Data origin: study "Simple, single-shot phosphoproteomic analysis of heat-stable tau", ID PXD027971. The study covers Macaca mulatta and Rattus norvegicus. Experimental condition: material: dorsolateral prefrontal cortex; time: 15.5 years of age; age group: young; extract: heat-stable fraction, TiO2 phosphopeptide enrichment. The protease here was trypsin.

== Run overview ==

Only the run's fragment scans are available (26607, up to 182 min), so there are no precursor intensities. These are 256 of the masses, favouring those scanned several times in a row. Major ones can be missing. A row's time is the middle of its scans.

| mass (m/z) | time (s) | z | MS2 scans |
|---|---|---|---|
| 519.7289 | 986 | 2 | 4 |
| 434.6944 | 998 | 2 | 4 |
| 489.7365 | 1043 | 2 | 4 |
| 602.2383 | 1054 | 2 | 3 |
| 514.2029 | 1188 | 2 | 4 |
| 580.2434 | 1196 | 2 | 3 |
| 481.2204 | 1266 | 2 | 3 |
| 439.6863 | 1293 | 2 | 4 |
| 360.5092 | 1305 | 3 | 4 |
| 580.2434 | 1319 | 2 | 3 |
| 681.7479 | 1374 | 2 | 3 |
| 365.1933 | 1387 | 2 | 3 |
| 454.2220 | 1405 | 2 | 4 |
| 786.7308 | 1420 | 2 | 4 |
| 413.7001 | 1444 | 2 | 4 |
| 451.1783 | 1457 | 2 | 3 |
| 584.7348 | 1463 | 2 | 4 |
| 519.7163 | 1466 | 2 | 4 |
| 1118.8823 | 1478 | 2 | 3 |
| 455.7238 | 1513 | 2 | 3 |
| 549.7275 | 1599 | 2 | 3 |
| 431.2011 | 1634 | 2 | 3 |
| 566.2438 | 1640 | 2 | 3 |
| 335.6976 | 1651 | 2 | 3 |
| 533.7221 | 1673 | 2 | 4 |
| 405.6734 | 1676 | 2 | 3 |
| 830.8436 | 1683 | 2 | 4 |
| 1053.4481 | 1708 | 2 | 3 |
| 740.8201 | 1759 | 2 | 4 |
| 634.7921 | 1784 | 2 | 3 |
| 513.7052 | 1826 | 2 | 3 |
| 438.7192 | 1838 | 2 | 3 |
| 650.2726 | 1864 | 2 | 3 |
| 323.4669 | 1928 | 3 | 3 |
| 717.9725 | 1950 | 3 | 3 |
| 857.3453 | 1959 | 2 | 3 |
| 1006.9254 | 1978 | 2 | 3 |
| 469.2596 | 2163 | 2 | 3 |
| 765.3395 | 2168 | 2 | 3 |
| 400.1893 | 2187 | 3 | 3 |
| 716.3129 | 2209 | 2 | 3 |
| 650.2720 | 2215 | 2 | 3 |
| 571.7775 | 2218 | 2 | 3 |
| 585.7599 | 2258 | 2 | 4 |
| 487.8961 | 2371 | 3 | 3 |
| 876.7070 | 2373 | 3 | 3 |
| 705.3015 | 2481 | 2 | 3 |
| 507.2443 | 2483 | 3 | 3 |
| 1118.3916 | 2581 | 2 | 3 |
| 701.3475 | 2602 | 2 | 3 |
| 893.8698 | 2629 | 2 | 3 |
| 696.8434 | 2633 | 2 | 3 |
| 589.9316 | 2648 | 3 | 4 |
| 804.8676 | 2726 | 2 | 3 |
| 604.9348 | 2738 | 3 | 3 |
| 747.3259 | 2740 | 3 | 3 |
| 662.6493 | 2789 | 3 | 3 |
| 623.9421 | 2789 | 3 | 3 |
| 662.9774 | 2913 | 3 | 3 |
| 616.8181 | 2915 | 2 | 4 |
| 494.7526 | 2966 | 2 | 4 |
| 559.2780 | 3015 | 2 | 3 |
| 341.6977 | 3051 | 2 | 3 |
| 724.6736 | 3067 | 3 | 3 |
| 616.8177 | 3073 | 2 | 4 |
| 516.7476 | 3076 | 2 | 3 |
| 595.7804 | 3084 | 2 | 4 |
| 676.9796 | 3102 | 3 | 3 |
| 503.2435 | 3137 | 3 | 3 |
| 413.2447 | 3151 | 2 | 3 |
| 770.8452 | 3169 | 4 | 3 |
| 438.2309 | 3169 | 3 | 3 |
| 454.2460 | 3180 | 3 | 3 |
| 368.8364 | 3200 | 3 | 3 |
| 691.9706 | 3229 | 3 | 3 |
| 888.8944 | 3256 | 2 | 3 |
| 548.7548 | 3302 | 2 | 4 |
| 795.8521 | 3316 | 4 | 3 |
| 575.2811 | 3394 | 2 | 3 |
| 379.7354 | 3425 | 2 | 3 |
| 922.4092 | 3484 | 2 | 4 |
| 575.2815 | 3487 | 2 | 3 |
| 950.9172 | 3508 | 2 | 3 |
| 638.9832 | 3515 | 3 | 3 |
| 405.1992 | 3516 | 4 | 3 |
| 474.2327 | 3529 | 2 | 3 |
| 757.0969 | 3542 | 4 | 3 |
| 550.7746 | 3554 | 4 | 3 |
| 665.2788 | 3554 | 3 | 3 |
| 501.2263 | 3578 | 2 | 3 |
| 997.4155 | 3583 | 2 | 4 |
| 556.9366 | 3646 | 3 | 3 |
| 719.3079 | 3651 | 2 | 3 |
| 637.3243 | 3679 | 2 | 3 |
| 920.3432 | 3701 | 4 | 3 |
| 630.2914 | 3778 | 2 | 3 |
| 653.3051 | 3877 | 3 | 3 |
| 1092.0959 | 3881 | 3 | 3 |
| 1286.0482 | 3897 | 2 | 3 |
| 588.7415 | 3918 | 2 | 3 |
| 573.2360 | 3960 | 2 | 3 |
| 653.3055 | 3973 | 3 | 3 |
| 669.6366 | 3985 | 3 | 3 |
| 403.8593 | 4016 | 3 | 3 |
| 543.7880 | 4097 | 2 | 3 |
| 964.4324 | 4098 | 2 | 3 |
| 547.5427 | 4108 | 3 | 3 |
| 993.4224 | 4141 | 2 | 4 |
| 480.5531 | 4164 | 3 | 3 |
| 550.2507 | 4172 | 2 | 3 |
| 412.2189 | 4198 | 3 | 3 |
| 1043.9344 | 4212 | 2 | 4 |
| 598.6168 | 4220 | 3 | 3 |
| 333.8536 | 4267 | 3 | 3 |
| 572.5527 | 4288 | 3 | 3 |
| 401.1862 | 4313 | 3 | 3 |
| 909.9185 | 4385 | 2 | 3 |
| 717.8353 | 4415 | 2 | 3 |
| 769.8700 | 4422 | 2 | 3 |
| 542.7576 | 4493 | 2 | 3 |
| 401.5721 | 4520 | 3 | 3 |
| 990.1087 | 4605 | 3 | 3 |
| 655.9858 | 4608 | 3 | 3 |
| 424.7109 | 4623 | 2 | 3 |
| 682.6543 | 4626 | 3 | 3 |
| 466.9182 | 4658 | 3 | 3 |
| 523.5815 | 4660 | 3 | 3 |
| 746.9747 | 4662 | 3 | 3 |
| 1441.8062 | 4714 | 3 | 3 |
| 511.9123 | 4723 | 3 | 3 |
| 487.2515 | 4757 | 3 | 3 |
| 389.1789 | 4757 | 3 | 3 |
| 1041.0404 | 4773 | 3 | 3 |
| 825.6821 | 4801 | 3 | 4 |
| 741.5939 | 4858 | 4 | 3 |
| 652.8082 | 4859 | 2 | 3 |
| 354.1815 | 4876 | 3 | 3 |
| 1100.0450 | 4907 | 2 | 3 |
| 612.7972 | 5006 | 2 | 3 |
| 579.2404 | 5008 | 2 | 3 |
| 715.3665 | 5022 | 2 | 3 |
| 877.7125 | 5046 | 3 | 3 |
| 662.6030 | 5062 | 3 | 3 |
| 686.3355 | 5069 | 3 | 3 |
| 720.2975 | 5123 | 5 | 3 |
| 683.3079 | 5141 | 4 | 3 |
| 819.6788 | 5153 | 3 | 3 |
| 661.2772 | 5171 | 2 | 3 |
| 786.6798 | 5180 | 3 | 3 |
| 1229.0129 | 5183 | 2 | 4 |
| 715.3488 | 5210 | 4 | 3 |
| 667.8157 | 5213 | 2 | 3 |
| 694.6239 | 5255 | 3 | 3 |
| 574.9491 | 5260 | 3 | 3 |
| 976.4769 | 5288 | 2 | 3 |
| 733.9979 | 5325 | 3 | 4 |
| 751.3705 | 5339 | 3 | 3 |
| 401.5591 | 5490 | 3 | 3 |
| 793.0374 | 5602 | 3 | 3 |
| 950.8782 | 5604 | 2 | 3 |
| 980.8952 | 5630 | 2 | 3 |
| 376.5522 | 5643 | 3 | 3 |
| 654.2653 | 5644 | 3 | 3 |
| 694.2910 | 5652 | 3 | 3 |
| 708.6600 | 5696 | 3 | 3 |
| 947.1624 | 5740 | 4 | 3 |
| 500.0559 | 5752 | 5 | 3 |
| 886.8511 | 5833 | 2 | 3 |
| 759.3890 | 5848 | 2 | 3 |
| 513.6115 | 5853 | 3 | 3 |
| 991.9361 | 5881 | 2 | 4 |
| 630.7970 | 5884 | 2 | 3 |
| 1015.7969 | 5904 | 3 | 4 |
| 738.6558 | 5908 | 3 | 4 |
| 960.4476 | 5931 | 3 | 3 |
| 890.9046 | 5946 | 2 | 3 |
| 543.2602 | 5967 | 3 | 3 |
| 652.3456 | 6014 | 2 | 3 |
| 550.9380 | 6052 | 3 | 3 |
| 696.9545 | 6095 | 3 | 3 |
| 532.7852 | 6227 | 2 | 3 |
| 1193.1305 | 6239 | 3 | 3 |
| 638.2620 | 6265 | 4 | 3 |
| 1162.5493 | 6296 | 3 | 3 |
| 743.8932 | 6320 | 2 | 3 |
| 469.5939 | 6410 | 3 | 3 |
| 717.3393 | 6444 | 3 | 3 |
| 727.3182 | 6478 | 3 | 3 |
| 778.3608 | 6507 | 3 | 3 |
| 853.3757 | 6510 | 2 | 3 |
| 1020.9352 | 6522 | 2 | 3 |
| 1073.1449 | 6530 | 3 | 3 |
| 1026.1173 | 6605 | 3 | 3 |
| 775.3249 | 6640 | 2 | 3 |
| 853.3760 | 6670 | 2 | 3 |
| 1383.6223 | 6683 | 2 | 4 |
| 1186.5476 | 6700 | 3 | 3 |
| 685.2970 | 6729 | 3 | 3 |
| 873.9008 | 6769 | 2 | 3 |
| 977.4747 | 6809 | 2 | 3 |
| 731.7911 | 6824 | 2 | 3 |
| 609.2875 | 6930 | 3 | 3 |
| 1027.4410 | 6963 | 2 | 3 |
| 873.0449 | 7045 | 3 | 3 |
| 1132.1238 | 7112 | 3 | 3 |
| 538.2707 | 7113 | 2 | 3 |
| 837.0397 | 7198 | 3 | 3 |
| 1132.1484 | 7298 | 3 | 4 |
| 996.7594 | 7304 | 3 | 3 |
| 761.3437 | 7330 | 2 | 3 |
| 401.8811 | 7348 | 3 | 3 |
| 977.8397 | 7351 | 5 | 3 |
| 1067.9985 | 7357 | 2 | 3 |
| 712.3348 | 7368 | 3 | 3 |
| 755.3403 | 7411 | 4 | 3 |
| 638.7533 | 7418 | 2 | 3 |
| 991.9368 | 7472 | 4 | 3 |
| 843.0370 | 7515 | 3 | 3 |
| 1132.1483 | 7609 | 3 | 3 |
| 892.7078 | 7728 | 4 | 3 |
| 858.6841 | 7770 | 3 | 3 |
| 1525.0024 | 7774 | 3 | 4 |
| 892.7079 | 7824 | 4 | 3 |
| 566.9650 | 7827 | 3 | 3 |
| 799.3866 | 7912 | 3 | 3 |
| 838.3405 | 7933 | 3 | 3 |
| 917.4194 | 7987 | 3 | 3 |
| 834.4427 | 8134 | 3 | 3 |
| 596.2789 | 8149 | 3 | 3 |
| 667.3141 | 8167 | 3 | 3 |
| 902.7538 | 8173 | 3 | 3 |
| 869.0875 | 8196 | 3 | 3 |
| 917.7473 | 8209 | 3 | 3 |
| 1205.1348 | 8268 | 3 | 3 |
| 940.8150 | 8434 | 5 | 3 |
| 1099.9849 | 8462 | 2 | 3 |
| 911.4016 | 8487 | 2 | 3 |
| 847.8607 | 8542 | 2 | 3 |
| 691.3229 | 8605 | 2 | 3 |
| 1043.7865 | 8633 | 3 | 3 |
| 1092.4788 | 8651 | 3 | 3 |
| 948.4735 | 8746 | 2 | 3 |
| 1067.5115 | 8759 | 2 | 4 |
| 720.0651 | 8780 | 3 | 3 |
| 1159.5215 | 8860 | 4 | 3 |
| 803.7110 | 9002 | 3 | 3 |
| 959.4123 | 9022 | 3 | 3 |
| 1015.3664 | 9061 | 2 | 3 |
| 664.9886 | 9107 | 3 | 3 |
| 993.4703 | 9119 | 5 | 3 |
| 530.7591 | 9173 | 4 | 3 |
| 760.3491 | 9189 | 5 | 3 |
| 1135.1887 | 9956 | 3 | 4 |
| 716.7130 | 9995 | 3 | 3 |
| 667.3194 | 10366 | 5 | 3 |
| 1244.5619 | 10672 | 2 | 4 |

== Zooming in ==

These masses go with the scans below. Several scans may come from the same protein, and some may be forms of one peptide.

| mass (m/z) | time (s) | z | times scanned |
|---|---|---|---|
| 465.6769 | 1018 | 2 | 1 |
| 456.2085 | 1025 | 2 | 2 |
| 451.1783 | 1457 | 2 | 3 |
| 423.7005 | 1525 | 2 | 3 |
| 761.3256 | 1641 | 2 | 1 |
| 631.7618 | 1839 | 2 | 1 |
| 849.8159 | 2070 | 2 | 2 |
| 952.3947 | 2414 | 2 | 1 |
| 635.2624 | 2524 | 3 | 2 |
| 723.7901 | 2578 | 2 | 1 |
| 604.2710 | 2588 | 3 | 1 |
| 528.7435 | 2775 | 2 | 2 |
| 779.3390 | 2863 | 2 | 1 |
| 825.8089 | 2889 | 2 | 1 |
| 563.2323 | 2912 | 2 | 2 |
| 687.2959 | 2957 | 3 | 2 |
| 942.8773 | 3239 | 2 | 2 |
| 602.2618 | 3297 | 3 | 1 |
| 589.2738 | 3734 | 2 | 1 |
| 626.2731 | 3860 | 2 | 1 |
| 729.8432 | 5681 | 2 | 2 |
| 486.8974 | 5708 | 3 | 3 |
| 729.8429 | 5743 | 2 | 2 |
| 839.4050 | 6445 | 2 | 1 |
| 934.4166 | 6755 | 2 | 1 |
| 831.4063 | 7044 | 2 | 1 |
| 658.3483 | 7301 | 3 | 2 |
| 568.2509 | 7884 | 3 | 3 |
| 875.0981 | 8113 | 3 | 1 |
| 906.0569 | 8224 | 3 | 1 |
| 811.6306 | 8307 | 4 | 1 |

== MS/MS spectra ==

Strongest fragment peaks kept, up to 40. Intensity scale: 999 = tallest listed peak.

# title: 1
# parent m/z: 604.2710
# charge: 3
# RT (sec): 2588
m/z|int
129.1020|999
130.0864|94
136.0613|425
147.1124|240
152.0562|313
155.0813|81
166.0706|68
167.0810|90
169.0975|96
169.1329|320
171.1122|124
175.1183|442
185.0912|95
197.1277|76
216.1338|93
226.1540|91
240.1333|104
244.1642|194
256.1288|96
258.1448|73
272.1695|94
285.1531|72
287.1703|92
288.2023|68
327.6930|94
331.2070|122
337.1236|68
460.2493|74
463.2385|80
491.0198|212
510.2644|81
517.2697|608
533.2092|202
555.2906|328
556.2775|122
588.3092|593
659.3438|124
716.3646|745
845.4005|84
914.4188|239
Annotated peaks: internal-PG at 155.08 | internal-PS-H2O at 167.08 | internal-AP at 169.10 | y1+ at 175.12 | internal-PS at 185.09 | b2+ at 216.13 | b3+ at 287.17 | y3+ at 331.21 | y4+ at 460.25 | b6-H3PO4+ at 510.26 | y5+ at 517.27 | y6+ at 588.31 | y7+ at 659.34 | y8+ at 716.36 | y9+ at 845.40
Top candidate: SKAPGS[Phospho]PSSSEGAAGEGVR (uncertain, 60%) or SKAPGSPSSS[Phospho]EGAAGEGVR (outside chance, 20%) or SKAPGSPS[Phospho]SSEGAAGEGVR (outside chance, 10%) or SKAPGSPSS[Phospho]SEGAAGEGVR (outside chance, 10%)
Source protein: RCSD domain containing 1 (RCSD1, F7E4L3)

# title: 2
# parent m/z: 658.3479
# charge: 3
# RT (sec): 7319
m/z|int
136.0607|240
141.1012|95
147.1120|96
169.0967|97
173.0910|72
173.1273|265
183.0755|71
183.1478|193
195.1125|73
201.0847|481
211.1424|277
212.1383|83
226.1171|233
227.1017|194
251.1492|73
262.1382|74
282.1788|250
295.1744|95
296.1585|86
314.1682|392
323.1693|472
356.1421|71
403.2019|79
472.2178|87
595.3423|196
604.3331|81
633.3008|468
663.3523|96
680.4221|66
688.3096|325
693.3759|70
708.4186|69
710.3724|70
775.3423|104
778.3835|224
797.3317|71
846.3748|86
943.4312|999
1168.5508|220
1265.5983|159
Annotated peaks: internal-AP-CO at 141.10 | y1+ at 147.11 | internal-AP at 169.10 | a2+ at 173.09 | b2-H2O+ at 183.08 | internal-LP-CO at 183.15 | internal-PP at 195.11 | b2+ at 201.08 | internal-LP at 211.14 | internal-PQ at 226.12 | y2+ at 262.14 | internal-PLA at 282.18 | b3-H2O+ at 296.16 | b3+ at 314.17 | internal-PPQ at 323.17 | y9++ at 472.22 | y12++ at 633.30 | y6+ at 688.31 | b7+ at 708.42 | y7+ at 775.34 | y8+ at 846.37 | y9+ at 943.43 | y11+ at 1168.55 | y12+ at 1265.60
Top candidate: EALLPLAPPQPASPAEEDK (secure, 99%)
Source protein: Glucosidase 2 subunit beta (PRKCSH, F7C6C6)

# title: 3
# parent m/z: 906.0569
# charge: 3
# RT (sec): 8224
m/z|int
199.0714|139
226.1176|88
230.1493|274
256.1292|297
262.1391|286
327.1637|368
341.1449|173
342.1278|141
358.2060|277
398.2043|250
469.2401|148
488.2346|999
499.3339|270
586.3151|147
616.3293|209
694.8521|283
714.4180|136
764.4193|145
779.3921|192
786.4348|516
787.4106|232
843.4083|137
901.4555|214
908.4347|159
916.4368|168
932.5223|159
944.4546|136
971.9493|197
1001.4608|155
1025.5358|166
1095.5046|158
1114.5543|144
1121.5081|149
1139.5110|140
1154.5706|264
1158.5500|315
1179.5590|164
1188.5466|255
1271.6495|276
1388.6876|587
Annotated peaks: internal-GAP at 226.12 | b4-H3PO4+ at 341.14 | y11++ at 694.85 | y15-NH3++ at 843.41 | y16++ at 916.44 | y17-NH3++ at 971.95 | y8+ at 1025.54 | y19++ at 1095.50 | y9+ at 1154.57 | y11+ at 1388.69
Top candidate: AAS[Phospho]ESTEQEEGGAPHEDFIQYIAR via the M+1 peak (uncertain, 60%) or AASES[Phospho]TEQEEGGAPHEDFIQYIAR via the M+1 peak (outside chance, 25%) or other (outside chance, 15%)
Source protein: CACN subunit beta associated regulatory protein (CBARP, A0A1D5QX20)

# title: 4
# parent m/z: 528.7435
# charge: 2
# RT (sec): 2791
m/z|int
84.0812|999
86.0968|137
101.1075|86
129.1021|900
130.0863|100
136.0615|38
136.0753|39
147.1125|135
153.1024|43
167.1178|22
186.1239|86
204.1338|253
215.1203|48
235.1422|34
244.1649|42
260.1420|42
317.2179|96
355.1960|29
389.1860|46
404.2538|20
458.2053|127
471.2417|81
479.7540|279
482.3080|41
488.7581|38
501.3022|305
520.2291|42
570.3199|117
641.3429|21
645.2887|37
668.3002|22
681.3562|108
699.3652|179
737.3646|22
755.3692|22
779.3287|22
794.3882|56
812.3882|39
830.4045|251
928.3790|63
Annotated peaks: imm(K-NH3) at 84.08 | imm(L/I) at 86.10 | a1+ at 101.11 | y1-H2O+ at 129.10 | y1-NH3+ at 130.09 | y1+ at 147.11 | y2-H2O+ at 186.12 | y2+ at 204.13 | b2+ at 260.14 | y3+ at 317.22 | internal-PSLG at 355.20 | b3+ at 389.19 | y4+ at 404.25 | b4-H3PO4+ at 458.21 | parent-H3PO4++ at 479.75 | y5+ at 501.30 | parent-NH3++ at 520.23 | y6-H3PO4+ at 570.32 | y6+ at 668.30 | y7-H3PO4+ at 699.37 | b7-H3PO4+ at 755.37 | y7-H2O+ at 779.33 | b8-H3PO4+ at 812.39 | y8-H3PO4+ at 830.40 | y8+ at 928.38
Top candidate: KMES[Phospho]PSLGK (secure, 99%)
Source protein: G protein-regulated inducer of neurite outgrowth 1 (GPRIN1, H9FPJ5)

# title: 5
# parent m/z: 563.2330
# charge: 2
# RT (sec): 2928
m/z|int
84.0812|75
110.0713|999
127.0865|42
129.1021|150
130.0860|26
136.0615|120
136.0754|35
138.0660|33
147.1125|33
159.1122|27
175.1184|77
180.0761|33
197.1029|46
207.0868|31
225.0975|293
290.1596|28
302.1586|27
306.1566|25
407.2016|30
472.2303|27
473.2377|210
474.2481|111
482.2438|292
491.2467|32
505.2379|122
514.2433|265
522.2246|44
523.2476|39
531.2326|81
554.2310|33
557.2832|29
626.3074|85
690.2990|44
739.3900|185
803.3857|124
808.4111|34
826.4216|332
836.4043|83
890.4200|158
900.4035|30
Annotated peaks: imm(H) at 110.07 | y1+ at 175.12 | a2+ at 197.10 | b2-H2O+ at 207.09 | b2+ at 225.10 | y2+ at 306.16 | b4-H3PO4+ at 407.20 | y4+ at 474.25 | parent-H3PO4++ at 514.24 | parent-CH4SO++ at 531.23 | parent-H2O++ at 554.23 | y5-CH4SO+ at 557.28 | y6-H3PO4+ at 690.30 | y7-H3PO4+ at 803.39 | y8-H3PO4+ at 890.42
Top candidate: HSIS[Phospho]M[Oxidation]PAMR (secure, 99%)
Source protein: Tumor protein D54 (EGK_02172, A0A8J8XTN6)

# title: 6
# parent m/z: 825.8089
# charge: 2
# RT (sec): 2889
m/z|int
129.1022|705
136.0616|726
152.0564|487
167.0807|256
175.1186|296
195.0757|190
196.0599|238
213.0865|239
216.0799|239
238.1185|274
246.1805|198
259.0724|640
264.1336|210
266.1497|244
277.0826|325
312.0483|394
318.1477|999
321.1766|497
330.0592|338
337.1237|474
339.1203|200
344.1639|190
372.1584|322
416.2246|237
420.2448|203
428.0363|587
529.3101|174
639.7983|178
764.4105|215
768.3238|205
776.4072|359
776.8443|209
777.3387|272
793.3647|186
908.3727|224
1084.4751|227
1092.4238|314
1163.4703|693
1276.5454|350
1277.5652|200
Annotated peaks: y1-H2O+ at 129.10 | b2-CH4SO+ at 213.09 | b2-H2O+ at 259.07 | b2+ at 277.08 | y3+ at 321.18 | b3-H2O+ at 372.16 | y4+ at 420.24 | y7+ at 793.36 | y8+ at 908.37 | y10-H3PO4+ at 1092.42 | y11-H3PO4+ at 1163.47 | y12-H3PO4+ at 1276.55
Top candidate: EM[Oxidation]LAS[Phospho]DDEEDVSSK (secure, 99%)
Source protein: Nexilin (NEXN, F7H6A4)

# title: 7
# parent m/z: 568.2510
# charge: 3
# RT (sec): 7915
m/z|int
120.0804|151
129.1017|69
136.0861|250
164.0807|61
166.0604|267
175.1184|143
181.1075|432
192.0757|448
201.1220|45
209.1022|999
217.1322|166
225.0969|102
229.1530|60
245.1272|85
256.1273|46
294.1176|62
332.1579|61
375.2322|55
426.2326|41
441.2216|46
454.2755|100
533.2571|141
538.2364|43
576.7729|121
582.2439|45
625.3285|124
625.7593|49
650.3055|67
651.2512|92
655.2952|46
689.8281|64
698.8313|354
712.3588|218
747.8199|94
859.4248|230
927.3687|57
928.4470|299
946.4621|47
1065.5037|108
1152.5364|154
Annotated peaks: imm(F) at 120.08 | y1+ at 175.12 | a2+ at 181.11 | internal-SI at 201.12 | b2+ at 209.10 | internal-PF-CO at 217.13 | internal-SH at 225.10 | internal-PF at 245.13 | internal-PFS at 332.16 | y3+ at 375.23 | y9-H3PO4++ at 533.26 | y10-H3PO4++ at 576.77 | y9++ at 582.24 | y5+ at 625.33 | y10++ at 625.76 | y11-H3PO4++ at 650.31 | y12-H3PO4++ at 698.83 | y6+ at 712.36 | y12++ at 747.82 | y7+ at 859.42 | y8-H3PO4+ at 928.45 | y9-H3PO4+ at 1065.50 | y10-H3PO4+ at 1152.54
Top candidate: AHPFSHS[Phospho]FSSYSIR (secure, 99%)
Source protein: Tumor protein D54 (EGK_02172, A0A8J8XTN6)

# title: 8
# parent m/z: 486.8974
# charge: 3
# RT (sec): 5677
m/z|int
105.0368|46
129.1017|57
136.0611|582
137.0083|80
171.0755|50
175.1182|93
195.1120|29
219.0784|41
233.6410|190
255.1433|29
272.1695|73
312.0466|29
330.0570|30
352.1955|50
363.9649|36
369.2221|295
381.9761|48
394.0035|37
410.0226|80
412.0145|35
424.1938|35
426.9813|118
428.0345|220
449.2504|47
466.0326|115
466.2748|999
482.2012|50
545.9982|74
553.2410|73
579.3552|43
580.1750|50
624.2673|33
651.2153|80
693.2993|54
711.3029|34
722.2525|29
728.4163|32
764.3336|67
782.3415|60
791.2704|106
Annotated peaks: y1+ at 175.12 | internal-PP at 195.11 | y4++ at 233.64 | y2-NH3+ at 255.14 | y2+ at 272.17 | y3-NH3+ at 352.20 | y3+ at 369.22 | b4-H3PO4+ at 424.19 | y4-NH3+ at 449.25 | y4+ at 466.27 | b5-H3PO4+ at 553.24 | y5+ at 579.36 | internal-PS[Phospho]WE at 580.18 | b6-H3PO4+ at 624.27 | b5+ at 651.22 | b7-H3PO4+ at 711.30 | b6+ at 722.25 | b8-H3PO4+ at 782.34 | b7-H2O+ at 791.27
Top candidate: APS[Phospho]WEASALPPPR (secure, 99%)
Source protein: G protein-regulated inducer of neurite outgrowth 1 (GPRIN1, H9FPJ5)

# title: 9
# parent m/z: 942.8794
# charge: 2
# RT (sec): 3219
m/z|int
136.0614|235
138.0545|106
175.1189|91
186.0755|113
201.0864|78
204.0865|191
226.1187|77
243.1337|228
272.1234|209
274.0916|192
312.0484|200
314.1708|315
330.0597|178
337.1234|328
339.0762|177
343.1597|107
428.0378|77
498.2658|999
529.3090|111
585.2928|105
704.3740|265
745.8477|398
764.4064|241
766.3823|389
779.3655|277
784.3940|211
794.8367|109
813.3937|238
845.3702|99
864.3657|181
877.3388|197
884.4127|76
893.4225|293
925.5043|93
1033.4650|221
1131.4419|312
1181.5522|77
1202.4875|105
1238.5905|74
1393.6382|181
Annotated peaks: y1+ at 175.12 | b2+ at 243.13 | internal-EAA at 272.12 | b3+ at 314.17 | internal-AAEA at 343.16 | y4+ at 498.27 | b6+ at 585.29 | y7-H3PO4+ at 779.37 | y7+ at 877.34 | y11-H3PO4+ at 1131.44
Top candidate: LEAAEAAGGAS[Phospho]PDS[Phospho]PPER (probable, 90%)
Source protein: CACN subunit beta associated regulatory protein (CBARP, A0A1D5QX20)

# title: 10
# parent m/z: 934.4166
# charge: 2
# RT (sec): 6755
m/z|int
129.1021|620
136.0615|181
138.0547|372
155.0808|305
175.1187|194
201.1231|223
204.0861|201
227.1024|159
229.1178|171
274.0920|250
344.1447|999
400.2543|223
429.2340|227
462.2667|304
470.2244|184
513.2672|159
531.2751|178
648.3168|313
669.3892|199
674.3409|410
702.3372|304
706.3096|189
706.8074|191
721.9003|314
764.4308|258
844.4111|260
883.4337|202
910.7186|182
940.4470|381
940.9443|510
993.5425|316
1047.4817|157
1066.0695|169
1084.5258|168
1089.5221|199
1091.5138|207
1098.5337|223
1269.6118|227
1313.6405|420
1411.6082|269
Annotated peaks: y1+ at 175.12 | a2+ at 201.12 | b2+ at 229.12 | b3+ at 344.14 | y4+ at 462.27 | internal-PGLSD at 470.22 | y6+ at 674.34 | y13++ at 706.31 | y13++ M+1 at 706.81 | y8-H3PO4+ at 844.41 | y13-H3PO4+ at 1313.64 | y13+ at 1411.61
Top candidate: IDDIPGLSDTS[Phospho]PDLSSR (favoured, 75%) or IDDIPGLSDT[Phospho]SPDLSSR (outside chance, 10%) or other (outside chance, 15%)
Source protein: Solute carrier family 12 member 6 (SLC12A6, I0FI98)

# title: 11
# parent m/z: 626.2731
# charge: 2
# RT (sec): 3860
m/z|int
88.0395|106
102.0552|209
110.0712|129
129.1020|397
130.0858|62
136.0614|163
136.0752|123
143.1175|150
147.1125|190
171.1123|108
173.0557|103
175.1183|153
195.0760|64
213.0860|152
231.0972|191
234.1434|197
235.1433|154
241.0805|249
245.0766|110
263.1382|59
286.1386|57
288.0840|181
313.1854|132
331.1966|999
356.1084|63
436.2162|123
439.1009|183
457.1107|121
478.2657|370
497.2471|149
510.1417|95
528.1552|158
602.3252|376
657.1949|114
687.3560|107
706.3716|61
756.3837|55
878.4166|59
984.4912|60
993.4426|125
Annotated peaks: imm(D) at 88.04 | a1+ at 102.06 | y1-H2O+ at 129.10 | y1-NH3+ at 130.09 | y1+ at 147.11 | internal-DG at 173.06 | a2+ at 231.10 | y2+ at 234.14 | b2-H2O+ at 241.08 | internal-ED at 245.08 | y3-H2O+ at 313.19 | y3+ at 331.20 | b3-H2O+ at 356.11 | y4+ at 478.27 | b5-H2O+ at 528.16 | b6-H2O+ at 657.19 | y6+ at 706.37 | y8+ at 878.42 | y9+ at 993.44
Top candidate: EEDGDEVFPSK (secure, 99%)
Source protein: RCSD domain containing 1 (RCSD1, F7E4L3)

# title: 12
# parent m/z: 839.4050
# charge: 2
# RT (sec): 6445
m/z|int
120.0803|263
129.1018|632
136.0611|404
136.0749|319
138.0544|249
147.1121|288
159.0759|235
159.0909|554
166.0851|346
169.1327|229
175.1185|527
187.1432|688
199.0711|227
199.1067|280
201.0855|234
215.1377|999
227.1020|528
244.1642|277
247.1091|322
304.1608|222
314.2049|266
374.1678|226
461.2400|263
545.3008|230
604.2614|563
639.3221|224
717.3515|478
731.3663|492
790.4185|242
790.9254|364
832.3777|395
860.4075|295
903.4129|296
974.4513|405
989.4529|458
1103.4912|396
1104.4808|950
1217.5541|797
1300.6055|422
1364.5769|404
Annotated peaks: y1+ at 175.12 | a2+ at 187.14 | b2+ at 215.14 | internal-VM[Oxidation] at 247.11 | y2+ at 304.16 | b3+ at 314.20 | b4+ at 461.24 | y4+ at 545.30 | y6+ at 731.37 | y7+ at 860.41 | y8+ at 989.45 | y9+ at 1104.48 | y10+ at 1217.55 | y11+ at 1364.58
Top candidate: TLVM[Oxidation]LDEQ[Deamidated]GEQLER (secure, 99%)
Source protein: Synaptosomal-associated protein 25 (SNAP25, P60877)

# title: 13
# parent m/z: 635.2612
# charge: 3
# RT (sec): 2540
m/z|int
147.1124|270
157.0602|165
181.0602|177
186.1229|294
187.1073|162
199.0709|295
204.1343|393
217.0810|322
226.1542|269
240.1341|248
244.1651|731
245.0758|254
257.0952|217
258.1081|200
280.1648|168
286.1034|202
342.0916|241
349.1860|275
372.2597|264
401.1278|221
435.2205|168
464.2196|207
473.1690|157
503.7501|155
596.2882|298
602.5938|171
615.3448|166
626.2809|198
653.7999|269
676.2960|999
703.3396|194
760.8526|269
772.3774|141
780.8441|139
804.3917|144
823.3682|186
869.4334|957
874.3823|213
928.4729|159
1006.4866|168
Annotated peaks: y1+ at 147.11 | b2-H3PO4+ at 157.06 | internal-ED-CO at 217.08 | y2-H2O+ at 226.15 | y2+ at 244.17 | internal-ED at 245.08 | internal-QE at 258.11 | b3-H3PO4+ at 286.10 | b4-H3PO4+ at 401.13 | y8++ at 435.22 | y9++ at 503.75 | y11++ at 596.29 | parent-H3PO4+++ at 602.59 | y12++ at 653.80 | y13++ at 703.34 | y14++ at 760.85 | y7+ at 772.38 | y8+ at 869.43 | y9+ at 1006.49
Top candidate: SS[Phospho]EDVDGQHPAQEEAPK (uncertain, 50%) or S[Phospho]SEDVDGQHPAQEEAPK (uncertain, 45%)
Source protein: RCSD domain containing 1 (RCSD1, F7E4L3)

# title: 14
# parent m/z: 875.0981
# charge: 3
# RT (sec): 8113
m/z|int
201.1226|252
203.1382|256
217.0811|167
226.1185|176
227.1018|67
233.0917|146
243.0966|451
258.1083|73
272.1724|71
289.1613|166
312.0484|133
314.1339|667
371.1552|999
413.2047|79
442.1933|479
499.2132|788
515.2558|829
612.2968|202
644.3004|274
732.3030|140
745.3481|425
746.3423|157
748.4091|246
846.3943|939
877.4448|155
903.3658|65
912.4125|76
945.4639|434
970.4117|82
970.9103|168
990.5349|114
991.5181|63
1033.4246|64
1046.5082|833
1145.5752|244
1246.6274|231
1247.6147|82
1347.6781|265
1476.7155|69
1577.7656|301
Annotated peaks: internal-LS at 201.12 | internal-SE at 217.08 | internal-EP at 227.10 | internal-EAG at 258.11 | y2+ at 289.16 | y4+ at 515.26 | y5+ at 644.30 | y6+ at 745.35 | y7+ at 846.39 | y8+ at 945.46 | y9+ at 1046.51 | y10+ at 1145.58 | y11+ at 1246.63 | y12+ at 1347.68 | y13+ at 1476.72 | y14+ at 1577.77
Top candidate: AEAGAGGLSETVTETTVTVTTEPENR via the M+3 peak (probable, 90%)
Source protein: E3 ubiquitin-protein ligase PPP1R11 (Ppp1r11, Q6MFY6, Rattus norvegicus)

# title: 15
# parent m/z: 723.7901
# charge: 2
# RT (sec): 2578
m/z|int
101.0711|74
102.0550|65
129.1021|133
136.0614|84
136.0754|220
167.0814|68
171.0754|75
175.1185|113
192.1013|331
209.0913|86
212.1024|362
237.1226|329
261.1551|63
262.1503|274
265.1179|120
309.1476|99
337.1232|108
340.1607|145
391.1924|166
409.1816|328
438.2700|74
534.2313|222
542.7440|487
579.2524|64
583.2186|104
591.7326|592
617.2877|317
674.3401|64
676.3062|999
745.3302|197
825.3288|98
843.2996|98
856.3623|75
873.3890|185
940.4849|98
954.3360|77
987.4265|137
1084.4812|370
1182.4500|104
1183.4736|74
Annotated peaks: imm(Q) at 101.07 | imm(E) at 102.06 | imm(Y) at 136.08 | y1+ at 175.12 | internal-PN at 212.10 | a2+ at 237.12 | y2+ at 262.15 | b2+ at 265.12 | internal-PNQ at 340.16 | y3+ at 391.19 | y10-H3PO4++ at 542.74 | y5+ at 579.25 | y10-NH3++ at 583.22 | y10++ at 591.73 | y6+ at 676.31 | y7-H3PO4+ at 745.33 | y7+ at 843.30 | y8-H3PO4+ at 873.39 | y8-NH3+ at 954.34 | y9-H3PO4+ at 987.43 | y10-H3PO4+ at 1084.48 | y10+ at 1182.45
Top candidate: YTPNQS[Phospho]PGMESR (secure, 99%)
Source protein: G protein-regulated inducer of neurite outgrowth 1 (GPRIN1, H9FPJ5)

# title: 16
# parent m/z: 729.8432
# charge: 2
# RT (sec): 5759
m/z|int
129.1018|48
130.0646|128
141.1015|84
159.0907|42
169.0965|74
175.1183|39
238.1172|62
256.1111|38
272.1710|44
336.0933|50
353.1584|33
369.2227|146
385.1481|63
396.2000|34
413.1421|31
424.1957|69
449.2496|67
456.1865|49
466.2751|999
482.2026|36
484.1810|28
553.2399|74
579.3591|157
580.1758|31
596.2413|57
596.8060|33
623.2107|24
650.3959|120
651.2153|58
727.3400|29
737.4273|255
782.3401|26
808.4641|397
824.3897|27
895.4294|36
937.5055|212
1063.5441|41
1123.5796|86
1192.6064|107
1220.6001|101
Same neutral mass as scan 8, in a different charge state. The peaks in common include scan 8's b5+, y1+, y2+, y3+, y4+ and y5+.
Annotated peaks: a2+ at 141.10 | imm(W) at 159.09 | b2+ at 169.10 | y1+ at 175.12 | b3-H3PO4+ at 238.12 | y2+ at 272.17 | b3+ at 336.09 | y3+ at 369.22 | b4-H3PO4+ at 424.20 | y4-NH3+ at 449.25 | y4+ at 466.28 | b5-H3PO4+ at 553.24 | y5+ at 579.36 | internal-PS[Phospho]WE at 580.18 | y11-H3PO4++ at 596.81 | y6+ at 650.40 | b5+ at 651.22 | y7+ at 737.43 | b8-H3PO4+ at 782.34 | y8+ at 808.46 | b9-H3PO4+ at 895.43 | y9+ at 937.51 | y10+ at 1123.58 | y11-H3PO4+ at 1192.61
Top candidate: APS[Phospho]WEASALPPPR (secure, 99%)
Source protein: G protein-regulated inducer of neurite outgrowth 1 (GPRIN1, H9FPJ5)

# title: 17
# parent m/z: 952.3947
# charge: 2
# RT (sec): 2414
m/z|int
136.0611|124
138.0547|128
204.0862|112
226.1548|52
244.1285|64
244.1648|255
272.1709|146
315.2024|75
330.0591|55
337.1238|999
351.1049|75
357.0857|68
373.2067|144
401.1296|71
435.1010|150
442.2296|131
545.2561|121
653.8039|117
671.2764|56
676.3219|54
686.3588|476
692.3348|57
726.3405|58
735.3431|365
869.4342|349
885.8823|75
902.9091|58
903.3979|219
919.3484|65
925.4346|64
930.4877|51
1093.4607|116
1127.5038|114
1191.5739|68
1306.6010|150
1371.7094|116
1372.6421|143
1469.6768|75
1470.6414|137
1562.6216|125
Annotated peaks: y2-H2O+ at 226.15 | y2+ at 244.16 | y3+ at 315.20 | b4-H3PO4+ at 401.13 | y12++ at 653.80 | y8+ at 869.43 | parent-H3PO4++ at 903.40 | y11+ at 1191.57 | y12+ at 1306.60 | b15-H3PO4+ at 1562.62
Top candidate: S[Phospho]SEDVDGQHPAQEEAPK (favoured, 80%) or SS[Phospho]EDVDGQHPAQEEAPK (outside chance, 10%)
Source protein: RCSD domain containing 1 (RCSD1, F7E4L3)

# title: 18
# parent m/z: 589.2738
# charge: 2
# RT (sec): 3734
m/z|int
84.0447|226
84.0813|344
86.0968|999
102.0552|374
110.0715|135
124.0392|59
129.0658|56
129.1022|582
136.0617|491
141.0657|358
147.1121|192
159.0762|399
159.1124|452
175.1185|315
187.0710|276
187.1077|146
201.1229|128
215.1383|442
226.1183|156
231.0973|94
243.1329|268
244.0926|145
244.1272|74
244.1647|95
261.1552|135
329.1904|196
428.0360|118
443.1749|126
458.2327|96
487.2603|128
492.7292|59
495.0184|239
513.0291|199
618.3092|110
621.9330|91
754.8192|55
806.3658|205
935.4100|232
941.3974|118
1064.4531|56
Annotated peaks: imm(E-H2O) at 84.04 | imm(K-NH3) at 84.08 | imm(L/I) at 86.10 | imm(E) at 102.06 | y1-H2O+ at 129.10 | y1+ at 147.11 | a2+ at 215.14 | b2+ at 243.13 | y2-NH3+ at 244.13 | y2+ at 261.16 | y5+ at 618.31 | y7+ at 806.37 | y8+ at 935.41 | y9+ at 1064.45
Top candidate: IEEGMDQ[Deamidated]INK (probable, 90%)
Source protein: Synaptosomal-associated protein 25 (SNAP25, P60877) (or a close relative)

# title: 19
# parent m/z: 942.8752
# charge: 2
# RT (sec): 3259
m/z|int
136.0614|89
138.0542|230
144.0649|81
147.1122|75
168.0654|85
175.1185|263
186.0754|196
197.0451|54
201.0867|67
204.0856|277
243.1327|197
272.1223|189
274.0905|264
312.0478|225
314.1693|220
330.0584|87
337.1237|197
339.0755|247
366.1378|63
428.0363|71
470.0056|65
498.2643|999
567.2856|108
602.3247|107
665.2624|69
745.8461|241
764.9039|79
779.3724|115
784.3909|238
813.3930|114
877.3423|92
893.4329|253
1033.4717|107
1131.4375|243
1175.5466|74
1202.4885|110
Same precursor as scan 9. The peaks in common include that scan's b2+, b3+, y1+, y4+ and y7+.
Annotated peaks: y1+ at 175.12 | b2+ at 243.13 | internal-EAA at 272.12 | b3+ at 314.17 | y4+ at 498.26 | y5+ at 665.26 | y7+ at 877.34 | y11-H3PO4+ at 1131.44
Top candidate: LEAAEAAGGAS[Phospho]PDS[Phospho]PPER (probable, 90%)
Source protein: CACN subunit beta associated regulatory protein (CBARP, A0A1D5QX20)

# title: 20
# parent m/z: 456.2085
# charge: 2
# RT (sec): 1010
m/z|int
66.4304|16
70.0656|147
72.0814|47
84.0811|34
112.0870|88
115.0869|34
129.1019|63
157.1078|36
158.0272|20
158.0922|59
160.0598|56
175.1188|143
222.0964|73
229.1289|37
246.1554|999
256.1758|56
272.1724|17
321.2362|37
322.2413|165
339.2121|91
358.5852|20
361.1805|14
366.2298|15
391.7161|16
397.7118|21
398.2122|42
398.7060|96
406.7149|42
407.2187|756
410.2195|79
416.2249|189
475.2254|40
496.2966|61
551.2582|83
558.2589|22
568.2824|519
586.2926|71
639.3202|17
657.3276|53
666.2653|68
Annotated peaks: imm(V) at 72.08 | imm(R-NH3) at 112.09 | y1-H2O+ at 157.11 | y1-NH3+ at 158.09 | y1+ at 175.12 | y2-NH3+ at 229.13 | y2+ at 246.16 | b2+ at 256.18 | b3-H3PO4+ at 339.21 | y3+ at 361.18 | parent-H3PO4++ at 407.22 | y4+ at 475.23 | y5-H3PO4+ at 558.26 | b5-H3PO4+ at 568.28 | b6-H3PO4+ at 639.32 | y6-H3PO4+ at 657.33 | b5+ at 666.27
Top candidate: RVT[Phospho]NDAR (secure, 99%)
Source protein: Synaptosomal-associated protein 25 (SNAP25, P60877)

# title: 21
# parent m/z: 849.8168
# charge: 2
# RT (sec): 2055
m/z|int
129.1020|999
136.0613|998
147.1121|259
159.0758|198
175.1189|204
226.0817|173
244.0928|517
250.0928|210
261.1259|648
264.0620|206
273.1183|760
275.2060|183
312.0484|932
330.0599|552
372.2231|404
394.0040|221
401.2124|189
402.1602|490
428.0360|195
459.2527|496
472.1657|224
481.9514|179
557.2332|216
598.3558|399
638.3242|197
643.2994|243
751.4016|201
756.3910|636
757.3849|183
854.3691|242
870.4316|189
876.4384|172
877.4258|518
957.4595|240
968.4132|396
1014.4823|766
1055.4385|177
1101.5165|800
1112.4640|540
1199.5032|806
Annotated peaks: y1-H2O+ at 129.10 | y1+ at 147.11 | b2+ at 159.08 | b3+ at 273.12 | y4-H3PO4+ at 372.22 | b4+ at 402.16 | y5-H3PO4+ at 459.25 | b5-NH3+ at 472.17 | y5+ at 557.23 | y8-H3PO4+ at 854.37 | y9-H3PO4+ at 968.41 | y10-H3PO4+ at 1055.44 | y11-H3PO4+ at 1112.46
Top candidate: TGNESGSNLS[Phospho]DSGS[Phospho]VK (probable, 85%) or TGNESGSNLS[Phospho]DS[Phospho]GSVK (outside chance, 10%)
Source protein: CAP-Gly domain containing linker protein 2 (CLIP2, I2CUS1)

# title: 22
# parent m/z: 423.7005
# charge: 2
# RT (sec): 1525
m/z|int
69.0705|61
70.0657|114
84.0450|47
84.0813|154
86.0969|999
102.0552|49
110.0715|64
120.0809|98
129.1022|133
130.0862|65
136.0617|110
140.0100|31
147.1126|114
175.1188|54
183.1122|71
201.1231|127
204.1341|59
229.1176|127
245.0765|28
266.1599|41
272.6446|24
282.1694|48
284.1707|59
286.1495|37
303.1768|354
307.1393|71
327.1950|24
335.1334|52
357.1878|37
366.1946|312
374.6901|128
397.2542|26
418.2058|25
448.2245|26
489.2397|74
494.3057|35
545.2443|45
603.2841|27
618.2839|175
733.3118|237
Annotated peaks: imm(E-H2O) at 84.05 | imm(L/I) at 86.10 | imm(E) at 102.06 | y1+ at 175.12 | a2+ at 201.12 | b2+ at 229.12 | internal-DE at 245.08 | y2-NH3+ at 286.15 | y2+ at 303.18 | y3+ at 418.21 | y4+ at 489.24 | y5+ at 618.28 | y6+ at 733.31
Top candidate: IDEAN[Deamidated]QR (secure, 98%)
Source protein: Synaptosomal-associated protein 25 (SNAP25, P60877)

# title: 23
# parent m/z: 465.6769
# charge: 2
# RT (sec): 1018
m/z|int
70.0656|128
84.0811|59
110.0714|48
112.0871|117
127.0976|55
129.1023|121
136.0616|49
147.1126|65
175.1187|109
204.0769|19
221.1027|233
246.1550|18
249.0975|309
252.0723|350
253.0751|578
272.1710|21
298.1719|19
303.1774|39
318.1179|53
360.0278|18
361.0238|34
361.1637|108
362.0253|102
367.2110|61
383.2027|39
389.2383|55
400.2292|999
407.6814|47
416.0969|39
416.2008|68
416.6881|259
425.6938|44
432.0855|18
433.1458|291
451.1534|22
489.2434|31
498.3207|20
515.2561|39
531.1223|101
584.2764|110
Annotated peaks: imm(P) at 70.07 | imm(H) at 110.07 | imm(R-NH3) at 112.09 | y1+ at 175.12 | a2+ at 221.10 | y2+ at 246.16 | b2+ at 249.10 | y3+ at 303.18 | b3-H3PO4+ at 318.12 | y4-NH3+ at 383.20 | y4+ at 400.23 | b3+ at 416.10 | parent-H3PO4++ at 416.69 | b4-H3PO4+ at 433.15 | y5+ at 515.26 | b4+ at 531.12 | y6-H3PO4+ at 584.28
Top candidate: [Gln->pyro-Glu]-QHS[Phospho]DPGAR (secure, 99%)
Source protein: CACN subunit beta associated regulatory protein (CBARP, A0A1D5QX20)

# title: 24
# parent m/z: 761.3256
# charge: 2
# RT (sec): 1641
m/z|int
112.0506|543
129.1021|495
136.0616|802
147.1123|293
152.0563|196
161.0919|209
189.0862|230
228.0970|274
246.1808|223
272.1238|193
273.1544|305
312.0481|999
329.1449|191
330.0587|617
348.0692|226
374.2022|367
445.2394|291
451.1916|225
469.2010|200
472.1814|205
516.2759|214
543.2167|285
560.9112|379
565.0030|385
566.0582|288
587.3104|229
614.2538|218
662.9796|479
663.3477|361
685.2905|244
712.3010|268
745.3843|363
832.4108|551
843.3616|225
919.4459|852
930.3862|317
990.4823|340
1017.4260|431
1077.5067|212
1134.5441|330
Annotated peaks: y1-H2O+ at 129.10 | y1+ at 147.11 | a2+ at 161.09 | b2+ at 189.09 | b3-H2O+ at 272.12 | y3-H3PO4+ at 273.15 | b4-H2O+ at 329.14 | y4-H3PO4+ at 374.20 | y5-H3PO4+ at 445.24 | y4+ at 472.18 | y6-H3PO4+ at 516.28 | y5+ at 543.22 | y7-H3PO4+ at 587.31 | y6+ at 614.25 | y7+ at 685.29 | y9-H3PO4+ at 745.38 | y10-H3PO4+ at 832.41 | y9+ at 843.36 | y11-H3PO4+ at 919.45 | y10+ at 930.39 | y12-H3PO4+ at 990.48 | y11+ at 1017.43 | y13-H3PO4+ at 1077.51 | y14-H3PO4+ at 1134.54
Top candidate: TSTGSASSSAAAATGS[Phospho]K (probable, 95%)
Source protein: CAP-Gly domain containing linker protein 2 (CLIP2, I2CUS1)

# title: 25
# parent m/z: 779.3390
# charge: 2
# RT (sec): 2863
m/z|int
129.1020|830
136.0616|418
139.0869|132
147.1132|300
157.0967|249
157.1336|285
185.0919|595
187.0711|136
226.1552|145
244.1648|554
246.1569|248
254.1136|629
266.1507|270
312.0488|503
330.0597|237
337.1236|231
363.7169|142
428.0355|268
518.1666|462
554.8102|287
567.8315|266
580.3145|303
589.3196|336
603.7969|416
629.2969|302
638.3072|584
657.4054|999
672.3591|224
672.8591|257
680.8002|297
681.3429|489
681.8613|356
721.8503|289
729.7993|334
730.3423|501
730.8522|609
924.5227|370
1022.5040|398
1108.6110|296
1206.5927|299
Annotated peaks: y1-H2O+ at 129.10 | y1+ at 147.11 | a2+ at 157.10 | b2+ at 185.09 | b3-H3PO4+ at 254.11 | y7-H3PO4++ at 363.72 | b5-H2O+ at 518.17 | y11-H3PO4++ at 554.81 | y11++ at 603.80 | y12-H3PO4++ at 638.31 | y6+ at 657.41 | y9-H3PO4+ at 924.52 | y9+ at 1022.50 | y11-H3PO4+ at 1108.61 | y11+ at 1206.59
Top candidate: SPS[Phospho]PSPTS[Phospho]PGSLRK (probable, 90%)
Source protein: Serine/threonine-protein kinase DCLK1 (EGK_09235, A0A8J8YF46)

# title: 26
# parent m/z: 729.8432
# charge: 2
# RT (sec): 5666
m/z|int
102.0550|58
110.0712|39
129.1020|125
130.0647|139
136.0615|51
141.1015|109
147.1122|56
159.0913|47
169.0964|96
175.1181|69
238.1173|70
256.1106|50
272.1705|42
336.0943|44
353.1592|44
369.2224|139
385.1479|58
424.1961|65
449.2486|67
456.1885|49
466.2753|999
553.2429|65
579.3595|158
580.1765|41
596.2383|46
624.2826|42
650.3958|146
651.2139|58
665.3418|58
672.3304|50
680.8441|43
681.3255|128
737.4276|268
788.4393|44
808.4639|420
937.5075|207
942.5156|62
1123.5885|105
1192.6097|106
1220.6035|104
Same precursor as scan 16, but 2 min earlier. Recurring here: scan 16's y3+, y4+, y5+, y6+, y7+, y8+, y9+ and y10+.
Annotated peaks: imm(E) at 102.06 | a2+ at 141.10 | imm(W) at 159.09 | b2+ at 169.10 | y1+ at 175.12 | b3-H3PO4+ at 238.12 | y2+ at 272.17 | b3+ at 336.09 | y3+ at 369.22 | b4-H3PO4+ at 424.20 | y4-NH3+ at 449.25 | y4+ at 466.28 | b5-H3PO4+ at 553.24 | y5+ at 579.36 | internal-PS[Phospho]WE at 580.18 | y6+ at 650.40 | b5+ at 651.21 | y7+ at 737.43 | y8+ at 808.46 | y9+ at 937.51 | y10+ at 1123.59 | y11-H3PO4+ at 1192.61
Top candidate: APS[Phospho]WEASALPPPR (secure, 99%)
Source protein: G protein-regulated inducer of neurite outgrowth 1 (GPRIN1, H9FPJ5)

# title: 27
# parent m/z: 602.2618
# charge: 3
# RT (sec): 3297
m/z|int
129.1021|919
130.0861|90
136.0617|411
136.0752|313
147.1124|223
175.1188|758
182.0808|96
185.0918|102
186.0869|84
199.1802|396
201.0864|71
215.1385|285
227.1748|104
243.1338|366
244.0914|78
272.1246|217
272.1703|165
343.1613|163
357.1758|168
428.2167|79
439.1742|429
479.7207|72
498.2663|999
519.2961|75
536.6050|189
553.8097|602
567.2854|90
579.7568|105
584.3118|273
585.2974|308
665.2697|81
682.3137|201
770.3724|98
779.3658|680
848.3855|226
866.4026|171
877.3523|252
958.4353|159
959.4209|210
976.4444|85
Compared with scan 19, the neutral mass is about 79.97 Da lighter. The peaks in common include scan 19's b2+, y1+, y4+, y5+ and y7+.
Annotated peaks: y1+ at 175.12 | internal-SP at 185.09 | internal-AGG at 186.09 | internal-EA at 201.09 | a2+ at 215.14 | b2+ at 243.13 | internal-EAA at 272.12 | internal-AAEA at 343.16 | y7++ at 439.17 | y4+ at 498.27 | b6-H2O+ at 567.29 | b6+ at 585.30 | y5+ at 665.27 | y6-H3PO4+ at 682.31 | b9+ at 770.37 | y7-H3PO4+ at 779.37 | y8-H3PO4+ at 866.40 | y7+ at 877.35
Top candidate: LEAAEAAGGASPDS[Phospho]PPER (secure, 99%)
Source protein: CACN subunit beta associated regulatory protein (CBARP, A0A1D5QX20)

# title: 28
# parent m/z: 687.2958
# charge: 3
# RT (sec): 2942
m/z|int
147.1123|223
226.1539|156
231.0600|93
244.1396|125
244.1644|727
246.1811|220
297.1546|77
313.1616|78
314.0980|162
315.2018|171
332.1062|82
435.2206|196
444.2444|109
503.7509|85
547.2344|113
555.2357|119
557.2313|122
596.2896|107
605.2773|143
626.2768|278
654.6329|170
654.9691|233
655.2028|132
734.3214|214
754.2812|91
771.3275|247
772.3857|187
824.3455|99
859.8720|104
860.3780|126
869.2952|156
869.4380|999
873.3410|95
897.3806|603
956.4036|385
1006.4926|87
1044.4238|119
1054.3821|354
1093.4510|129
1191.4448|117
Annotated peaks: y1+ at 147.11 | y2-H2O+ at 226.15 | b2+ at 244.14 | y2+ at 244.16 | internal-PAQ at 297.15 | b3-H3PO4+ at 313.16 | y3+ at 315.20 | y8++ at 435.22 | y4+ at 444.24 | y9++ at 503.75 | b10-H3PO4++ at 547.23 | internal-PAQEE at 555.24 | b5-H3PO4+ at 557.23 | y11++ at 596.29 | internal-PAQEEA at 626.28 | parent-H3PO4+++ at 654.63 | parent-H3PO4+++ M+1 at 654.97 | b5+ at 655.20 | b6+ at 754.28 | b7-H3PO4+ at 771.33 | y7+ at 772.39 | b15-H3PO4++ at 824.35 | b16-H3PO4++ at 859.87 | b16-H3PO4++ M+1 at 860.38 | b7+ at 869.30 | y8+ at 869.44 | b15++ at 873.34 | b9-H3PO4+ at 956.40 | y9+ at 1006.49 | b9+ at 1054.38 | b10-H3PO4+ at 1093.45 | b10+ at 1191.44
Top candidate: RSS[Phospho]EDVDGQHPAQEEAPK (uncertain, 55%) or RS[Phospho]SEDVDGQHPAQEEAPK (uncertain, 45%)
Source protein: RCSD domain containing 1 (RCSD1, F7E4L3)

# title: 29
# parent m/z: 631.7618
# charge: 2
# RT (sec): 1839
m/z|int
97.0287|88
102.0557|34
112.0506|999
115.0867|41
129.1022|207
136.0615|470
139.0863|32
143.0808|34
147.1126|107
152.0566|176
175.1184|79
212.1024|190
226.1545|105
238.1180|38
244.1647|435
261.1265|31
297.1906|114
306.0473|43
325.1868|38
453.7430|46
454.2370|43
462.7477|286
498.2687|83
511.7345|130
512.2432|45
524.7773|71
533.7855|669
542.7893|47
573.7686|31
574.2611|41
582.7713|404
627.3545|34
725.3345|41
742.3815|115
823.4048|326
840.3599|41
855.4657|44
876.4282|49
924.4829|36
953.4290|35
Annotated peaks: a2+ at 115.09 | y1-H2O+ at 129.10 | b2+ at 143.08 | y1+ at 147.11 | b3-H3PO4+ at 212.10 | y2-H2O+ at 226.15 | y2+ at 244.16 | b4-H3PO4+ at 325.19 | y9-H3PO4++ at 511.73 | parent-H3PO4++ at 582.77 | y6-H3PO4+ at 627.35 | y6+ at 725.33 | y7-H3PO4+ at 742.38 | y7+ at 840.36 | y8-H3PO4+ at 855.47
Top candidate: AAS[Phospho]LDTRGS[Phospho]PK (probable, 95%) or AAS[Phospho]LDT[Phospho]RGSPK (outside chance, 5%)
Source protein: CACN subunit beta associated regulatory protein (CBARP, A0A1D5QX20)

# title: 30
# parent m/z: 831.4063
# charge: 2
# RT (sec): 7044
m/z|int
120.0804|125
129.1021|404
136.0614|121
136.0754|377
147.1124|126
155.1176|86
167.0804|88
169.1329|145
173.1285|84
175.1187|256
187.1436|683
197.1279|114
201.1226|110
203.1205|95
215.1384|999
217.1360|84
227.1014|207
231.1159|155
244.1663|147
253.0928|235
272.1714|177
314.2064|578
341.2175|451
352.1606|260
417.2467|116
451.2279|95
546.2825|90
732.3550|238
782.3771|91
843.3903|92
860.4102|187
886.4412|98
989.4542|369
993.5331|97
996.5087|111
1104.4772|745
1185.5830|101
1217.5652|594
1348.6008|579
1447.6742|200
Compared with scan 12, this peptide measures about 16.00 Da lighter. Recurring here: that scan's b2+, b3+, y1+, y7+, y8+, y9+ and y10+. Moved by the same mass: scan 12's y11+ to 1348.60.
Annotated peaks: y1+ at 175.12 | a2+ at 187.14 | b2-H2O+ at 197.13 | internal-VM-CO at 203.12 | b2+ at 215.14 | internal-VM at 231.12 | b3+ at 314.21 | y3+ at 417.25 | y4+ at 546.28 | y6+ at 732.36 | y7-NH3+ at 843.39 | y7+ at 860.41 | y8+ at 989.45 | y9+ at 1104.48 | y10+ at 1217.57 | y11+ at 1348.60 | y12+ at 1447.67
Top candidate: TLVMLDEQGEQ[Deamidated]LER (secure, 98%)
Source protein: Synaptosomal-associated protein 25 (SNAP25, P60877)

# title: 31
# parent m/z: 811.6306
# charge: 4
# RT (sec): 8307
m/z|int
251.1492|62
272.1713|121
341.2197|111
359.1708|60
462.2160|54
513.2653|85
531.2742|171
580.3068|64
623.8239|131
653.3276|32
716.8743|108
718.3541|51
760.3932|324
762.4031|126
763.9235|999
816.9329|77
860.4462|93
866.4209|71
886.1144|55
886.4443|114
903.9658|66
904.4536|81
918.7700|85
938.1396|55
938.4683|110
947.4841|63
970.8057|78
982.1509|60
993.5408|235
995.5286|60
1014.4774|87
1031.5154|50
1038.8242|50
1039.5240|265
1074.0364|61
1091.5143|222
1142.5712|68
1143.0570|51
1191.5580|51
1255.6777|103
Annotated peaks: internal-AMGV at 359.17 | y12++ at 580.31 | y13++ at 623.82 | y15++ at 716.87 | y16++ at 760.39 | y17++ at 816.93 | y18++ at 860.45 | y19++ at 903.97 | y28+++ at 918.77 | y20-H2O++ at 938.47 | y20++ at 947.48 | y30+++ at 970.81 | y31+++ at 1014.48 | y22++ at 1039.52 | y23-H3PO4++ at 1074.04 | y12-NH3+ at 1142.57 | y24++ at 1191.56
Top candidate: MAMGVSALTHS[Phospho]PSSSSISSVSSVASSVGGRPSR (probable, 85%) or other (outside chance, 15%)
Source protein: CAP-Gly domain containing linker protein 2 (CLIP2, I2CUS1)

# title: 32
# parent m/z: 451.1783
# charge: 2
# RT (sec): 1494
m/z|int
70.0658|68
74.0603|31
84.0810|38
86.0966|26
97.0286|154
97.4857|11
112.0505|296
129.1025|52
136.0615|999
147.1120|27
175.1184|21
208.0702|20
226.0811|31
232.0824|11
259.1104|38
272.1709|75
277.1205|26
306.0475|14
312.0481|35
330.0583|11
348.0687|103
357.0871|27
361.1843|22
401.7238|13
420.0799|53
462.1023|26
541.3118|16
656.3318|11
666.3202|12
Annotated peaks: imm(P) at 70.07 | imm(T) at 74.06 | y1+ at 175.12 | y2+ at 272.17 | y5-H3PO4+ at 541.31 | y6-H3PO4+ at 656.33
Top candidate: M[Oxidation]DTVS[Phospho]PR (favoured, 70%) or M[Oxidation]DT[Phospho]VSPR (outside chance, 20%)
Source protein: G protein-regulated inducer of neurite outgrowth 1 (GPRIN1, H9FPJ5)

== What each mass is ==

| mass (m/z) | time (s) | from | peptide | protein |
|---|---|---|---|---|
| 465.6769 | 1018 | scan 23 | [Gln->pyro-Glu]-QHS[Phospho]DPGAR | CBARP |
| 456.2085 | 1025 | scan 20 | RVT[Phospho]NDAR | SNAP25 |
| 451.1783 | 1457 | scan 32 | M[Oxidation]DTVS[Phospho]PR (site uncertain) | GPRIN1 |
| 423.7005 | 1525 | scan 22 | IDEAN[Deamidated]QR | SNAP25 |
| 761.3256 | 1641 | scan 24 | TSTGSASSSAAAATGS[Phospho]K | CLIP2 |
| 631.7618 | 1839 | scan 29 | AAS[Phospho]LDTRGS[Phospho]PK (site uncertain) | CBARP |
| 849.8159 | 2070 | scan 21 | TGNESGSNLS[Phospho]DSGS[Phospho]VK (site uncertain) | CLIP2 |
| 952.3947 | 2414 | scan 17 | S[Phospho]SEDVDGQHPAQEEAPK (site uncertain) | RCSD1 |
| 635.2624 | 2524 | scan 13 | SS[Phospho]EDVDGQHPAQEEAPK (site uncertain) | RCSD1 |
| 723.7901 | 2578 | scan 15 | YTPNQS[Phospho]PGMESR | GPRIN1 |
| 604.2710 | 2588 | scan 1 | SKAPGS[Phospho]PSSSEGAAGEGVR (site uncertain) | RCSD1 |
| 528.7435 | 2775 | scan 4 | KMES[Phospho]PSLGK | GPRIN1 |
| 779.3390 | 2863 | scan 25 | SPS[Phospho]PSPTS[Phospho]PGSLRK | Serine/threonine-protein kinase DCLK1 (A0A8J8YF46) |
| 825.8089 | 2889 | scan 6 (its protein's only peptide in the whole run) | EM[Oxidation]LAS[Phospho]DDEEDVSSK | NEXN (rests on one peptide) |
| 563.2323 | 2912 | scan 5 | HSIS[Phospho]M[Oxidation]PAMR | Tumor protein D54 (A0A8J8XTN6) |
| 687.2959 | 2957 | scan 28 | RSS[Phospho]EDVDGQHPAQEEAPK (site uncertain) | RCSD1 |
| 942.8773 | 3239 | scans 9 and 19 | LEAAEAAGGAS[Phospho]PDS[Phospho]PPER | CBARP |
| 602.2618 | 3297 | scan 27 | LEAAEAAGGASPDS[Phospho]PPER | CBARP |
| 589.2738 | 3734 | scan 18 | IEEGMDQ[Deamidated]INK | SNAP25 (or a close relative) |
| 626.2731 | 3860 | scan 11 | EEDGDEVFPSK | RCSD1 |
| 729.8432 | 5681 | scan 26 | APS[Phospho]WEASALPPPR | GPRIN1 |
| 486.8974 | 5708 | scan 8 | APS[Phospho]WEASALPPPR | GPRIN1 |
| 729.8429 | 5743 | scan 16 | APS[Phospho]WEASALPPPR | GPRIN1 |
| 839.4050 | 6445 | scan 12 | TLVM[Oxidation]LDEQ[Deamidated]GEQLER | SNAP25 |
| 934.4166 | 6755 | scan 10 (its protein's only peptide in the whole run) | IDDIPGLSDTS[Phospho]PDLSSR (site uncertain) | SLC12A6 (rests on one peptide) |
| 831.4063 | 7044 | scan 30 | TLVMLDEQGEQ[Deamidated]LER | SNAP25 |
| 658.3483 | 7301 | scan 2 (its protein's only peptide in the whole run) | EALLPLAPPQPASPAEEDK | PRKCSH (rests on one peptide) |
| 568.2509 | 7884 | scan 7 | AHPFSHS[Phospho]FSSYSIR | Tumor protein D54 (A0A8J8XTN6) |
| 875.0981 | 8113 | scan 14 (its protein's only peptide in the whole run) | AEAGAGGLSETVTETTVTVTTEPENR via the M+3 peak | Ppp1r11 (rests on one peptide) |
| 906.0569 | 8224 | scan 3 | AAS[Phospho]ESTEQEEGGAPHEDFIQYIAR via the M+1 peak (site uncertain) | CBARP |
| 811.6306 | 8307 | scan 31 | MAMGVSALTHS[Phospho]PSSSSISSVSSVASSVGGRPSR | CLIP2 |

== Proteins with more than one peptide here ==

- Scans 1, 11, 13, 17 and 28: 4 peptides of RCSD domain containing 1 (RCSD1, F7E4L3). These scans cover residues 199-228 and 265-282 of its 475 residues.
- Scans 3, 9, 19, 23, 27 and 29: 4 peptides of CACN subunit beta associated regulatory protein (CBARP, A0A1D5QX20). These scans cover residues 370-380, 389-412, 436-453 and 633-640 of its 752 residues.
- Scans 4, 8, 15, 16, 26 and 32: 4 peptides of G protein-regulated inducer of neurite outgrowth 1 (GPRIN1, H9FPJ5). These scans cover residues 59-70, 225-231, 702-710 and 798-810 of its 1013 residues.
- Scans 5 and 7: 2 peptides of Tumor protein D54 (EGK_02172, A0A8J8XTN6). These scans cover residues 160-182 of its 229 residues.
- Scans 12, 18, 20, 22 and 30: 4 peptides of Synaptosomal-associated protein 25 (SNAP25, P60877). These scans cover residues 46-69, 136-142 and 192-198 of its 206 residues. 1 of the peptides could also come from a close relative.
- Scans 21, 24 and 31: 3 peptides of CAP-Gly domain containing linker protein 2 (CLIP2, I2CUS1). These scans cover residues 23-39, 198-213 and 304-336 of its 1046 residues.